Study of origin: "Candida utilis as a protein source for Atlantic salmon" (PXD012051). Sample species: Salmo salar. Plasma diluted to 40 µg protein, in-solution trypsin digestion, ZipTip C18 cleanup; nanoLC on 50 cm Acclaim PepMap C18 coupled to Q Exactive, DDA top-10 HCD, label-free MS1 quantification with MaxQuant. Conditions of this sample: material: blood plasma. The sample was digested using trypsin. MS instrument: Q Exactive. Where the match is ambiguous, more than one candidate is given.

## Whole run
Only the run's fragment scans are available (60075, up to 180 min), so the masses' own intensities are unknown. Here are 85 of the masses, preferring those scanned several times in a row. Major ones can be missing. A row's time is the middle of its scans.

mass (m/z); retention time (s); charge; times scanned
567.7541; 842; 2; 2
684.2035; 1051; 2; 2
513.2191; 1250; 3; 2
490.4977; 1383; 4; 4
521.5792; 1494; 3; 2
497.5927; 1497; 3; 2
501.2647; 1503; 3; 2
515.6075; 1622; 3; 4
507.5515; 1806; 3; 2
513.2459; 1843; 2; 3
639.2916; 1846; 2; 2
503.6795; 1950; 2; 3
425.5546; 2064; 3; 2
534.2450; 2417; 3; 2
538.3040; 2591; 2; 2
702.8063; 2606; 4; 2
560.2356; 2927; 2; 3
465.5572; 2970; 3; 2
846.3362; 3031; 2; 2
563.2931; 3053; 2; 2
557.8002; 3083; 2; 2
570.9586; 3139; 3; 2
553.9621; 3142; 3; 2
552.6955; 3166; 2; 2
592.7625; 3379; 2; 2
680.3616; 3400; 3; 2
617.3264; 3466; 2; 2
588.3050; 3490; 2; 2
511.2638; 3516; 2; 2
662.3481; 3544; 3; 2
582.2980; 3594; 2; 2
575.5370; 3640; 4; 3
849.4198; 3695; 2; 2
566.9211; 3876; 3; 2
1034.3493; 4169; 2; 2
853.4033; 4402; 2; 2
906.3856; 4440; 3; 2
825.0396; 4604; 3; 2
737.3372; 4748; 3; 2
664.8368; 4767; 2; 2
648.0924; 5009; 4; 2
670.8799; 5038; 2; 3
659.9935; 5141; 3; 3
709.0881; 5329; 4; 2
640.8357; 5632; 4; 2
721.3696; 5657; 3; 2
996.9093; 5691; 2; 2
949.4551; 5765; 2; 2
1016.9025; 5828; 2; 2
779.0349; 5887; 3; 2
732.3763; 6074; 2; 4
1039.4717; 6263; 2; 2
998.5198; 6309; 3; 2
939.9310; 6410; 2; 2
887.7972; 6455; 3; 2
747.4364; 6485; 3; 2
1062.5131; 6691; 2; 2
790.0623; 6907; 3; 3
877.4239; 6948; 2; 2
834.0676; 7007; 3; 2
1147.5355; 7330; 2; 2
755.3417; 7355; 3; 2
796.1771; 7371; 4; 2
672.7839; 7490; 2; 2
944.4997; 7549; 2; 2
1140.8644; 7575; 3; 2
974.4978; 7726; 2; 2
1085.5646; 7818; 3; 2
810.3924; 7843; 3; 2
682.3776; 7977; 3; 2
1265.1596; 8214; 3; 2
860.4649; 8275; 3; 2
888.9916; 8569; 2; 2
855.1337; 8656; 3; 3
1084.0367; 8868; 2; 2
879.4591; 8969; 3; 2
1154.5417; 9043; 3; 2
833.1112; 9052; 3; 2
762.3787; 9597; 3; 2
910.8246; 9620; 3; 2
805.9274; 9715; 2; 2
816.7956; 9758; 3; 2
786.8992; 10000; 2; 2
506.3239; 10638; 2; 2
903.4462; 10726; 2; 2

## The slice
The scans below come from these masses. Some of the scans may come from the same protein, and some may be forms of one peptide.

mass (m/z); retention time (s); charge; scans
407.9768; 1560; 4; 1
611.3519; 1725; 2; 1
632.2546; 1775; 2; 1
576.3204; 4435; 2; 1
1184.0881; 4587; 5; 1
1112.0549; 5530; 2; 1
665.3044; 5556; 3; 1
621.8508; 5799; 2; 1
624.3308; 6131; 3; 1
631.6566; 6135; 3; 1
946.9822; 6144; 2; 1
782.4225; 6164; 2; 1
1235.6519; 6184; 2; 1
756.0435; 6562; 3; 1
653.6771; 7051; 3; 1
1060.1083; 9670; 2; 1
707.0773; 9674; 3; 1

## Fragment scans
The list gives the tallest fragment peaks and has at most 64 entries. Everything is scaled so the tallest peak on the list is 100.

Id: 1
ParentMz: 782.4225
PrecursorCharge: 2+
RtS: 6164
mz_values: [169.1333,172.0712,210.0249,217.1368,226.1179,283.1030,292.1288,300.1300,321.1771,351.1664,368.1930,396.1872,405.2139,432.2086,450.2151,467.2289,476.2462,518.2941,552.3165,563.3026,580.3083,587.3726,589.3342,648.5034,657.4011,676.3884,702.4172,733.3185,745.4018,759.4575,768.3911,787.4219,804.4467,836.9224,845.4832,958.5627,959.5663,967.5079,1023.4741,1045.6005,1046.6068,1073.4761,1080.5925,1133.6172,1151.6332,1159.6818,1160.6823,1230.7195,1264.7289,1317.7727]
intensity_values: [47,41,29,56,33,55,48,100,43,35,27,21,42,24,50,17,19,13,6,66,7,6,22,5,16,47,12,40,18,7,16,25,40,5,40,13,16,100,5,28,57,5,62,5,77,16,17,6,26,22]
Proposed peptide: GNQLALYQILESSK (prob. 0.99)
Source protein: Kininogen (LOC106584303, A0A1S3PBB7)
Assigned peaks:
ion	m/z
y3	321.1771
y4	450.2151
y5	563.3026
y6	676.3884
y7	804.4467
y8	967.5079
y9	1080.5925
y10	1151.6332
b2	172.0712
b3	300.1300
y4-H2O	432.2086
y7-NH3	787.4219
y10-H2O	1133.6172
y13-NH3++	745.4018
b3-NH3	283.1030
b4-NH3	396.1872
b5-NH3	467.2289
b6-NH3	580.3083
int YQ	292.1288
int LYQ	405.2139
int LYQI	518.2941

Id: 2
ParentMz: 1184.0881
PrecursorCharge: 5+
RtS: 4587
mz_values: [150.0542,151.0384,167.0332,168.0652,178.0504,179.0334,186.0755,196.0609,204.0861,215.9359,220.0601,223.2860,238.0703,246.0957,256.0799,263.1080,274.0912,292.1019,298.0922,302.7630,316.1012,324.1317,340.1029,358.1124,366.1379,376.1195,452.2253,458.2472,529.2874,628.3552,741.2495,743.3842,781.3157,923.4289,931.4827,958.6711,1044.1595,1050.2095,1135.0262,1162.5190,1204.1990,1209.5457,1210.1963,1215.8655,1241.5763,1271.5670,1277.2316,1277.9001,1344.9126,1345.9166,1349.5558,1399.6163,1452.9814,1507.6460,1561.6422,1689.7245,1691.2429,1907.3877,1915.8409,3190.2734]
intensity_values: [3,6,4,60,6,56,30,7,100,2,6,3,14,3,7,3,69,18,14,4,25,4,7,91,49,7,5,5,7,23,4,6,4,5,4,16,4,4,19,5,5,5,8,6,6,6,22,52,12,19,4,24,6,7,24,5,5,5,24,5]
Proposed peptide: ADHKELNDEC(+57.02)HPDPDVELAHC(+57.02)NSTVDVAPWR carrying about 2288 Da of N-glycan of unsettled composition, taking the precursor as the M+2 isotope peak (prob. 0.90)
Source protein: Kininogen (LOC106584303, A0A1S3PBB7)
Assigned peaks:
ion	m/z
y3	458.2472
y4	529.2874
y5	628.3552
y6	743.3842
b3	324.1317
b4	452.2253
b8	923.4289
b11	1349.5558
b13	1561.6422
b13++	781.3157
HexNAc-2H2O oxonium	168.0652
HexNAc-H2O oxonium	186.0755
HexNAc oxonium	204.0861
NeuAc-H2O oxonium	274.0912
NeuAc oxonium	292.1019
HexHexNAc oxonium	366.1379
Y0+++	1209.5457
Y1+++	1277.2316
Y2+++	1344.9126
Y4+++	1452.9814

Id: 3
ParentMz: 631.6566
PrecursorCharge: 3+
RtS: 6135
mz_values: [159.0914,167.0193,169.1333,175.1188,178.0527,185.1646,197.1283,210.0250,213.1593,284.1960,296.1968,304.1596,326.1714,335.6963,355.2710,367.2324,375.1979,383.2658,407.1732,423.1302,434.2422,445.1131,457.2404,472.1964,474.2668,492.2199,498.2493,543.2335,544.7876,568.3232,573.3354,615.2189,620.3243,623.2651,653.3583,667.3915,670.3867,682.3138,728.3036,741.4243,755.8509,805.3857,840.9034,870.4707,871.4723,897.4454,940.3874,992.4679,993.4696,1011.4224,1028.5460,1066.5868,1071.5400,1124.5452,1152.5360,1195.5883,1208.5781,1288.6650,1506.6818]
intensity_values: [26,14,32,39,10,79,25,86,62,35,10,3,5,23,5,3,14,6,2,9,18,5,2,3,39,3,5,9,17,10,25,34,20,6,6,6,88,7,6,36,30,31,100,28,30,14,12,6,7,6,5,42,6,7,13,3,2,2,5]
Proposed peptide: VLAVFC(+57.02)DPVEAPVVAER with a sodium ion in place of a proton (+21.982 Da) (unlocalised) (prob. 0.90)
Source protein: Kininogen (LOC106584303, A0A1S3PBB7)
Assigned peaks:
ion	m/z
y1	175.1188
y2	304.1596
y3	375.1979
y4	474.2668
y5	573.3354
y6	670.3867
y6++	335.6963
y7	741.4243
y8	870.4707
y10	1066.5868
y12++	682.3138
y13++	755.8509
y14++	805.3857
y15++	840.9034
y16++	897.4454
b2	213.1593
b3	284.1960
b4	383.2658
b10	1152.5360
y4-NH3	457.2404
y6-NH3	653.3583
a2	185.1646
a4	355.2710
a10	1124.5452
int PV-CO	169.1333
int PV	197.1283
int PVV	296.1968
int PVE	326.1714
int APVV	367.2324
int VFC(+57.02)	407.1732
int FC(+57.02)D(+21.98)	445.1131
y8 13C	871.4723

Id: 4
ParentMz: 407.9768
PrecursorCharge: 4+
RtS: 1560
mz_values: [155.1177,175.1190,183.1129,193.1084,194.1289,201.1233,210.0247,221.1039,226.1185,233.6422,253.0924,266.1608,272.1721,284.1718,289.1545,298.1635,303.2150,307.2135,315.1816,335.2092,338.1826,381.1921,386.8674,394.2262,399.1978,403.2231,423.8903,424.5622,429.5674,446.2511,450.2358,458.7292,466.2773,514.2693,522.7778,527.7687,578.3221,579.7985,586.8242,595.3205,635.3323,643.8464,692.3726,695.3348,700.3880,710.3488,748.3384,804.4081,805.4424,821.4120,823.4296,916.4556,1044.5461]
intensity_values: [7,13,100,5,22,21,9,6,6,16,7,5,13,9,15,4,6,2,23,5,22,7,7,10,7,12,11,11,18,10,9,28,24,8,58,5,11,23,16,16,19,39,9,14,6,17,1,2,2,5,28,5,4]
Proposed peptide: none found

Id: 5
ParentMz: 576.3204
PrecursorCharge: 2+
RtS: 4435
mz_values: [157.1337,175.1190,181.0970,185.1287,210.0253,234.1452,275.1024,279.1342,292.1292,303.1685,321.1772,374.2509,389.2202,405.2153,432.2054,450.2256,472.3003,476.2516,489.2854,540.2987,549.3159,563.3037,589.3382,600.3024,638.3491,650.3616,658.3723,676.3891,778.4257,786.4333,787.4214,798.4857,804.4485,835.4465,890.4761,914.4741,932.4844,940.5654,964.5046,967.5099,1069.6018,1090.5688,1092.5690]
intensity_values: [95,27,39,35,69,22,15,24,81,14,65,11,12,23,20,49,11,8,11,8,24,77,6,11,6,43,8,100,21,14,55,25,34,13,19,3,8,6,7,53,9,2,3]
Relative to scan 1, this peptide measures about 412.20 Da lighter. The peaks in common include scan 1's y3, y5, y6, y7 and y8.
Proposed peptide: ALYQILESSK (prob. 0.99)
Source protein: Kininogen (LOC106584303, A0A1S3PBB7)
Assigned peaks:
ion	m/z
y2	234.1452
y3	321.1772
y5	563.3037
y6	676.3891
y7	804.4485
y8	967.5099
b2	185.1287
b4	476.2516
b5	589.3382
y3-H2O	303.1685
y4-H2O	432.2054
y6-H2O	658.3723
y7-H2O	786.4333
y7-NH3	787.4214
a2	157.1337
int YQ	292.1292
int LYQ	405.2153

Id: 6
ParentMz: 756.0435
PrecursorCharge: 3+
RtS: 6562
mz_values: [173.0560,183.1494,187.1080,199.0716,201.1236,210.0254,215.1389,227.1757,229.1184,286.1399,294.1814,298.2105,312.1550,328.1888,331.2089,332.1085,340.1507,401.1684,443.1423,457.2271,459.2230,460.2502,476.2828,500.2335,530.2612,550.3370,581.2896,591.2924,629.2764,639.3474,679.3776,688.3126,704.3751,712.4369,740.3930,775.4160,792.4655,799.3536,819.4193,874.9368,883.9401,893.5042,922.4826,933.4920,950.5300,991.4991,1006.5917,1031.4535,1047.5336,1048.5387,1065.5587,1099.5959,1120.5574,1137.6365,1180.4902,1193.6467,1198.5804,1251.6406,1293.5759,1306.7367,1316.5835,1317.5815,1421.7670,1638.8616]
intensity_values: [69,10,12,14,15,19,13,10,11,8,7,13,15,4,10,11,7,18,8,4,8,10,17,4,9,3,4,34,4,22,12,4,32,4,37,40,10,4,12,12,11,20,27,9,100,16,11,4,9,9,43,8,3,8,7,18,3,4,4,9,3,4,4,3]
Proposed peptide: (+43.01)-EIDVESEDLKDPLTYSITR (prob. 0.90)
Source protein: Kininogen (LOC106584303, A0A1S3PBB7)
Assigned peaks:
ion	m/z
y4	476.2828
y5	639.3474
y6	740.3930
y8	950.5300
y9	1065.5587
y10	1193.6467
y11	1306.7367
y12	1421.7670
y14++	819.4193
y15++	883.9401
y18++	1047.5336
b1	173.0560
b2	286.1399
b3	401.1684
b4	500.2335
b5	629.2764
b11	1316.5835
y9-NH3	1048.5387
y15-H2O++	874.9368
int SI	201.1236
int LT	215.1389
int ID	229.1184
int IDV	328.1888
int SED	332.1085
int IDVE	457.2271
b11 13C	1317.5815

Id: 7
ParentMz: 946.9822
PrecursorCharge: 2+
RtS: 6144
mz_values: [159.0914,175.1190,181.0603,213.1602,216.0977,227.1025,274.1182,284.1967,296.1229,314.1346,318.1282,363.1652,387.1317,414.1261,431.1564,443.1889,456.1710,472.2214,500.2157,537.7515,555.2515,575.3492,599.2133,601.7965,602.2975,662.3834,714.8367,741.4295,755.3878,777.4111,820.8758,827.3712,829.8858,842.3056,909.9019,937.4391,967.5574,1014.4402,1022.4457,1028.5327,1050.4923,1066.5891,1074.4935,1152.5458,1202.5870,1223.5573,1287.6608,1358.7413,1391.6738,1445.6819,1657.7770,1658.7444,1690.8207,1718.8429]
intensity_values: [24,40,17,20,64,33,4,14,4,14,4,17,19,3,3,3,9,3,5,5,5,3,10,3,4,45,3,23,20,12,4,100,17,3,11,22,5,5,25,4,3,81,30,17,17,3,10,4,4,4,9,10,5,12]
Proposed peptide: VLAVFC(+57.02)DPVEAPVVAER plus a sodium ion in place of a proton (+21.982 Da), site not determined (prob. 0.40) / none of these (prob. 0.60)
Source protein: Kininogen (LOC106584303, A0A1S3PBB7), if the peptide is right
Assigned peaks:
ion	m/z
y1	175.1190
y7	741.4295
y10	1066.5891
y11++	602.2975
b2	213.1602
b3	284.1967
b7	827.3712
b10	1152.5458
b11	1223.5573
b16	1718.8429

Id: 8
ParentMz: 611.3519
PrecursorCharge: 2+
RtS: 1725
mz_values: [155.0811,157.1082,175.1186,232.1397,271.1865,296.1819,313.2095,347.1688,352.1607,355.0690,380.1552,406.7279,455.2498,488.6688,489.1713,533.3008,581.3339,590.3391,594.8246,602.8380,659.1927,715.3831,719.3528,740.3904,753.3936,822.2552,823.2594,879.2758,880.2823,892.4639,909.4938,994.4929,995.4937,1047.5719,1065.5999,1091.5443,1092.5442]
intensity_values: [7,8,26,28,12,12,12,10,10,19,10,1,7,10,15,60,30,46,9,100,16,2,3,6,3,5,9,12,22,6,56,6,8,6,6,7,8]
Proposed peptide: RRPPGWSPLR (prob. 0.99)
Source protein: Kininogen (LOC106584303, A0A1S3PBB7)
Assigned peaks:
ion	m/z
y1	175.1186
y6	715.3831
y7++	406.7279
y8	909.4938
y8++	455.2498
y9	1065.5999
y9++	533.3008
b2	313.2095
y1-H2O	157.1082
y8-NH3	892.4639
b2-NH3	296.1819
prec-NH3++	602.8380
int PG	155.0811

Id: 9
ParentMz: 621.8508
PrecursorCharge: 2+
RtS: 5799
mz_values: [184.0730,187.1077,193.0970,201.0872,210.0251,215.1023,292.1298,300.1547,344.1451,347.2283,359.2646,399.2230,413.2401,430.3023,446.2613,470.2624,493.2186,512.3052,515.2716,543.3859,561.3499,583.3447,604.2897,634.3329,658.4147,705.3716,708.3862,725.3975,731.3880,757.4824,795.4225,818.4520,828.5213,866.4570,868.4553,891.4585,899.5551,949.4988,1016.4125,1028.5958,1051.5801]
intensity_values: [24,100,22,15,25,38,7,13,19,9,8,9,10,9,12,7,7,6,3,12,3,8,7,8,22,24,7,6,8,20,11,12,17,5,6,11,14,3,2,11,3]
Proposed peptide: DVEAAVDLALVK (prob. 0.99)
Source protein: Kininogen (LOC106584303, A0A1S3PBB7)
Assigned peaks:
ion	m/z
y3	359.2646
y4	430.3023
y5	543.3859
y6	658.4147
y7	757.4824
y8	828.5213
y9	899.5551
y10	1028.5958
b2	215.1023
b3	344.1451
a2	187.1077
int EA	201.0872
int VEA	300.1547
int AVDL	399.2230
int DLAL	413.2401

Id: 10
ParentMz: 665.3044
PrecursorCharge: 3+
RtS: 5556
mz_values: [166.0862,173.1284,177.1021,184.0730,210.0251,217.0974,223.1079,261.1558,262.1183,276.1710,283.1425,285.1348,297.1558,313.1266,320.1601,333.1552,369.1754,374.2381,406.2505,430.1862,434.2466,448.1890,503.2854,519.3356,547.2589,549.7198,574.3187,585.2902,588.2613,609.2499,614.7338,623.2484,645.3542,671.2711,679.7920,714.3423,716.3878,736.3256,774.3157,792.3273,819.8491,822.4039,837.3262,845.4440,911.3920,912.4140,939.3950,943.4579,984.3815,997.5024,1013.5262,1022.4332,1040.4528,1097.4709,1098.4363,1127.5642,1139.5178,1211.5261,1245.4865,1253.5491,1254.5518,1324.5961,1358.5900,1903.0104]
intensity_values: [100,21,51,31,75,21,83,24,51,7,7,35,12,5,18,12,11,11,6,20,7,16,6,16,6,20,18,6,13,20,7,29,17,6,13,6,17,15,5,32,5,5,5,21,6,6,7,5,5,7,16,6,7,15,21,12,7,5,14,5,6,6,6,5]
Proposed peptide: FNADSDSSHHFILNSVGF (prob. 0.99)
Source protein: Kininogen (LOC106584303, A0A1S3PBB7)
Assigned peaks:
ion	m/z
y1	166.0862
y2	223.1079
b2	262.1183
b3	333.1552
b4	448.1890
b10	1098.4363
b10++	549.7198
b11	1245.4865
b11++	623.2484
b12	1358.5900
b12++	679.7920
b13++	736.3256
b11-NH3++	614.7338
b12-NH3++	671.2711

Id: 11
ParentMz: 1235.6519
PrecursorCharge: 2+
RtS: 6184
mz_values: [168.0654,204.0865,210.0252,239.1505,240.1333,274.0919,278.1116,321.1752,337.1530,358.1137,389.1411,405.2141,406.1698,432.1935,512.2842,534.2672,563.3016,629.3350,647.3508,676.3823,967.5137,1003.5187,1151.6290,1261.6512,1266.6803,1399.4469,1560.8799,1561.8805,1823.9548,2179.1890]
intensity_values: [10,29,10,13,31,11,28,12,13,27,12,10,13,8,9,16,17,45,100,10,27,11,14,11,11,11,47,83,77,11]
Compared with scan 1, the neutral mass is about 906.46 Da heavier. Shared peaks include that scan's y3, y5, y6, y8 and y10.
Proposed peptide: YNQKLPYGNQLALYQILESSK (prob. 0.90)
Source protein: Kininogen (LOC106584303, A0A1S3PBB7)
Assigned peaks:
ion	m/z
y3	321.1752
y5	563.3016
y6	676.3823
y8	967.5137
y10	1151.6290
y16	1823.9548
b2	278.1116
b3	406.1698
b4	534.2672
b5	647.3508
b3-NH3	389.1411
b5-H2O	629.3350
int LYQ	405.2141

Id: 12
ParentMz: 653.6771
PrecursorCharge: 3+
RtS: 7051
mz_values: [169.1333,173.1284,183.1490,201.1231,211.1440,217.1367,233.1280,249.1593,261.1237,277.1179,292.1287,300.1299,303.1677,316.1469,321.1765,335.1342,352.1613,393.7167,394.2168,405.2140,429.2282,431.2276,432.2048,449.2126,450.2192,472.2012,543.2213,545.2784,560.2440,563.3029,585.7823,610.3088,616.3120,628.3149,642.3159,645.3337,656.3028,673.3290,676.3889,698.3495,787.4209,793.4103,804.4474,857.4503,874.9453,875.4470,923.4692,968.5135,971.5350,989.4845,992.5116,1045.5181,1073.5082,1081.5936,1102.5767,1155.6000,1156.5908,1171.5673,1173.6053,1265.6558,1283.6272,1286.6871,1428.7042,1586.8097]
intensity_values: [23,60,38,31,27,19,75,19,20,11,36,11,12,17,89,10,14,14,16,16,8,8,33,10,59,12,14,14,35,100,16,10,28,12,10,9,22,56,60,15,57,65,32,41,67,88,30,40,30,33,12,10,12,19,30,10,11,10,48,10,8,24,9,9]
Proposed peptide: no confident match

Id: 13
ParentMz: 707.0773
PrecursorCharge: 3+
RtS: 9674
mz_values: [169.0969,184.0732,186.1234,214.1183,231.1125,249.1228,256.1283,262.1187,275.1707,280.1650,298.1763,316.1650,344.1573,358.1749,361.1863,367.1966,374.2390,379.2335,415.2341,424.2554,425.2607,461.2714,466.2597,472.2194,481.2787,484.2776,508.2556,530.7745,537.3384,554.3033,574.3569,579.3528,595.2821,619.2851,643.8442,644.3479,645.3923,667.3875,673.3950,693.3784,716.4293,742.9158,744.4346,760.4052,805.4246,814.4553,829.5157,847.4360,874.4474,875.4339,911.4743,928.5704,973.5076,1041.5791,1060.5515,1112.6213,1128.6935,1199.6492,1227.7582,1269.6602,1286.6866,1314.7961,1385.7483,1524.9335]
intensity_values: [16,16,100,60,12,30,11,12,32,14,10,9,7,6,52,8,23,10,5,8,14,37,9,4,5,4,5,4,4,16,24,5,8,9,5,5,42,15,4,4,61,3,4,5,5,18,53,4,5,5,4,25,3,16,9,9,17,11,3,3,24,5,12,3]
Proposed peptide: NVFFSPLSVSLVLAALSVGAK (prob. 0.99)
Source protein: Thyroxine-binding globulin (LOC106585699, A0A1S3PJY5)
Assigned peaks:
ion	m/z
y3	275.1707
y4	374.2390
y5	461.2714
y6	574.3569
y7	645.3923
y8	716.4293
y9	829.5157
y12	1128.6935
y13	1227.7582
y14	1314.7961
y16	1524.9335
b2	214.1183
b3	361.1863
b4	508.2556
b5	595.2821
b7	805.4246
b3-NH3	344.1573
b8-H2O	874.4474
b8-NH3	875.4339
b9-H2O	973.5076
b10-H2O	1060.5515
a2	186.1234
int SPL-H2O	280.1650
int SPL	298.1763
int PLSVS	484.2776
Likely co-fragmented peptide: EFVNFVVSSALNFIEHLR, 3+, precursor 707.71. Ions: y3 425.2607, y4 554.3033, y5 667.3875, y6 814.4553, y8 1041.5791, y9 1112.6213, y10 1199.6492, y11 1286.6866, y12 1385.7483

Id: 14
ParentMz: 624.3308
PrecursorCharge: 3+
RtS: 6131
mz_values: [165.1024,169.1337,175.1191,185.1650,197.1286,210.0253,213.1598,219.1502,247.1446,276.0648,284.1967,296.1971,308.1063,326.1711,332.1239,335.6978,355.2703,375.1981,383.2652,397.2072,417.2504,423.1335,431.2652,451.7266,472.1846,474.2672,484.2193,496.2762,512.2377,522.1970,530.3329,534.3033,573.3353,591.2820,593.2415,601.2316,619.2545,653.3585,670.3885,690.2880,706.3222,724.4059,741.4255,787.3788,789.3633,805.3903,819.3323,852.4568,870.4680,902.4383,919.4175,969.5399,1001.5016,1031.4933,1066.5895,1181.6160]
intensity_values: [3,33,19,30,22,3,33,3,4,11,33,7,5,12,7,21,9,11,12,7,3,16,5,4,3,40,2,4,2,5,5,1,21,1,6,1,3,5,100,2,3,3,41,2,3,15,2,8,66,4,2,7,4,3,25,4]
Relative to scan 3, the neutral mass is about 21.98 Da lighter. The peaks in common include scan 3's y3, y4, y5, y6, y6++, y7, y8 and y10.
Proposed peptide: VLAVFC(+57.02)DPVEAPVVAER (prob. 0.99)
Source protein: Kininogen (LOC106584303, A0A1S3PBB7)
Assigned peaks:
ion	m/z
y1	175.1191
y3	375.1981
y4	474.2672
y5	573.3353
y6	670.3885
y6++	335.6978
y7	741.4255
y8	870.4680
y9	969.5399
y10	1066.5895
y11	1181.6160
b2	213.1598
b3	284.1967
b4	383.2652
b5	530.3329
b7	805.3903
b8	902.4383
y6-NH3	653.3585
y7-NH3	724.4059
y8-H2O	852.4568
b7-H2O	787.3788
a2	185.1650
a4	355.2703
int PV-CO	169.1337
int PV	197.1286
int VF-CO	219.1502
int VF	247.1446
int C(+57.02)D	276.0648
int PVV	296.1971
int FC(+57.02)	308.1063
int PVE	326.1711
int PVEA	397.2072
int FC(+57.02)D	423.1335
int LAVF	431.2652
int C(+57.02)DPV	472.1846
int PVVAE	496.2762

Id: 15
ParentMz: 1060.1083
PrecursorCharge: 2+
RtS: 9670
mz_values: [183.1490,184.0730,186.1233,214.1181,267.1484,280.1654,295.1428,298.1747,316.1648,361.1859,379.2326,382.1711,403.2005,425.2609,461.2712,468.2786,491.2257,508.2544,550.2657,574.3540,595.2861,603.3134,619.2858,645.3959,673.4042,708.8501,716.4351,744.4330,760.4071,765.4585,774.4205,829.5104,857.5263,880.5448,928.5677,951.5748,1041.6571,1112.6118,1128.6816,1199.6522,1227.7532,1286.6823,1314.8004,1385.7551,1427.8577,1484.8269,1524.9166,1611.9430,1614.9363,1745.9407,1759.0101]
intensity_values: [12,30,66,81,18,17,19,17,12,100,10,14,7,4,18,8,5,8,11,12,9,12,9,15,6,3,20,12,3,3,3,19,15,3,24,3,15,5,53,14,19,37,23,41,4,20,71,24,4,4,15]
The same neutral mass as scan 13, in a different charge state and at about the same time. Shared peaks include scan 13's y6, y7, y8, y9, y12, y13, y14 and y16.
Proposed peptide: NVFFSPLSVSLVLAALSVGAK (prob. 0.99)
Source protein: Thyroxine-binding globulin (LOC106585699, A0A1S3PJY5)
Assigned peaks:
ion	m/z
y5	461.2712
y6	574.3540
y7	645.3959
y8	716.4351
y9	829.5104
y10	928.5677
y11	1041.6571
y12	1128.6816
y13	1227.7532
y14	1314.8004
y15	1427.8577
y16	1524.9166
y17	1611.9430
y18	1759.0101
b2	214.1181
b3	361.1859
b4	508.2544
b5	595.2861
b4-NH3	491.2257
b13-H2O	1385.7551
a2	186.1233
int FF-CO	267.1484
int SPL-H2O	280.1654
int FF	295.1428
int SPL	298.1747

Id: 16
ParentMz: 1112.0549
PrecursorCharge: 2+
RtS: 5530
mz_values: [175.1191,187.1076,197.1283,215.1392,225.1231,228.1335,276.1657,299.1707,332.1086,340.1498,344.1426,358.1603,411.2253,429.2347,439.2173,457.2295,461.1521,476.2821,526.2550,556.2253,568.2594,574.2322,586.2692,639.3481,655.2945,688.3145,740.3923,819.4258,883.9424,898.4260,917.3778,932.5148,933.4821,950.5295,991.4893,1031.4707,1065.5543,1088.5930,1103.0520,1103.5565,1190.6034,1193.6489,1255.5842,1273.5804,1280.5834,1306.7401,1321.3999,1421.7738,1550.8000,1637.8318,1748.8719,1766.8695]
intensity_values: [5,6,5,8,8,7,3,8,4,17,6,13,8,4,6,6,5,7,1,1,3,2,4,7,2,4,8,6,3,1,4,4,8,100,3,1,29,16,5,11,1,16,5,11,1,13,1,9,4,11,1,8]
Against scan 6, this peptide measures about 43.01 Da lighter. The peaks in common include scan 6's y6, y8, y9, y10, y11, y12, y14++ and y15++. Moved by the same mass: that scan's b3 to 358.1603, b4 to 457.2295, b5 to 586.2692, b11 to 1273.5804.
Proposed peptide: EIDVESEDLKDPLTYSITR (prob. 0.99)
Source protein: Kininogen (LOC106584303, A0A1S3PBB7)
Assigned peaks:
ion	m/z
y1	175.1191
y2	276.1657
y4	476.2821
y5	639.3481
y6	740.3923
y8	950.5295
y9	1065.5543
y10	1193.6489
y11	1306.7401
y12	1421.7738
y13	1550.8000
y14	1637.8318
y14++	819.4258
y15	1766.8695
y15++	883.9424
y16++	933.4821
b3	358.1603
b4	457.2295
b5	586.2692
b8	917.3778
b11	1273.5804
y8-H2O	932.5148
y15-H2O	1748.8719
b2-H2O	225.1231
b3-H2O	340.1498
b4-H2O	439.2173
b5-H2O	568.2594
b6-H2O	655.2945
b11-H2O	1255.5842
a2	215.1392
a4	429.2347
prec-H2O++	1103.0520
int SED	332.1086
int DVE	344.1426
int ESED	461.1521
prec-H2O++ 13C	1103.5565

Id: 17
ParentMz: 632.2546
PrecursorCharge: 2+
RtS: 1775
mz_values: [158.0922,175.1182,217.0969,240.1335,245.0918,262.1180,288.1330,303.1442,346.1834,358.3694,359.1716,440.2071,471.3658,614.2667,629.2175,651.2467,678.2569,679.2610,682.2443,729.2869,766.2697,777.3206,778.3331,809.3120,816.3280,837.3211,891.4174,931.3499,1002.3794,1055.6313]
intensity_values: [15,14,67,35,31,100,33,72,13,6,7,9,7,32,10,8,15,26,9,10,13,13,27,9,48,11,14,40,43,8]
Proposed peptide: FNADSDSSHHF (prob. 0.99)
Source protein: Kininogen (LOC106584303, A0A1S3PBB7)
Assigned peaks:
ion	m/z
y2	303.1442
y3	440.2071
y5	614.2667
y6	729.2869
y7	816.3280
y8	931.3499
y9	1002.3794
b2	262.1180
b2-NH3	245.0918

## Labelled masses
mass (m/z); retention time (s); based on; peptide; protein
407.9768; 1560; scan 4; unlabelled; -
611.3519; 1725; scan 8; RRPPGWSPLR; LOC106584303
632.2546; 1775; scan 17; FNADSDSSHHF; LOC106584303
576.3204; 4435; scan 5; ALYQILESSK; LOC106584303
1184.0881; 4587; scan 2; ADHKELNDEC(+57.02)HPDPDVELAHC(+57.02)NSTVDVAPWR with an N-glycan of about 2288 Da, composition not settled, taking the precursor as the M+2 isotope peak; LOC106584303
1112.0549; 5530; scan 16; EIDVESEDLKDPLTYSITR; LOC106584303
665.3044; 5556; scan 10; FNADSDSSHHFILNSVGF; LOC106584303
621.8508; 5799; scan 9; DVEAAVDLALVK; LOC106584303
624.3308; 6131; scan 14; VLAVFC(+57.02)DPVEAPVVAER; LOC106584303
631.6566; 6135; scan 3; VLAVFC(+57.02)DPVEAPVVAER and a sodium ion in place of a proton (+21.982 Da), position not fixed by the fragments; LOC106584303
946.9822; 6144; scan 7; VLAVFC(+57.02)DPVEAPVVAER and a sodium ion in place of a proton (+21.982 Da), position not fixed by the fragments (only a guess); LOC106584303, if the peptide is right
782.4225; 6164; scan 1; GNQLALYQILESSK; LOC106584303
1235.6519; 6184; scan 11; YNQKLPYGNQLALYQILESSK; LOC106584303
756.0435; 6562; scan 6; (+43.01)-EIDVESEDLKDPLTYSITR; LOC106584303
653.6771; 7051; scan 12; unlabelled; -
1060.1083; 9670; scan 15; NVFFSPLSVSLVLAALSVGAK; Thyroxine-binding globulin (A0A1S3PJY5)
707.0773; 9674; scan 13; NVFFSPLSVSLVLAALSVGAK; Thyroxine-binding globulin (A0A1S3PJY5)

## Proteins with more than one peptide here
- Scans 1, 2, 3, 5, 6, 8, 9, 10, 11, 14, 16 and 17: 10 peptides of Kininogen (LOC106584303, A0A1S3PBB7). These scans cover residues 39-71, 128-144, 153-189, 214-244 and 267-276 of its 375 residues. Scan 7 may belong here too.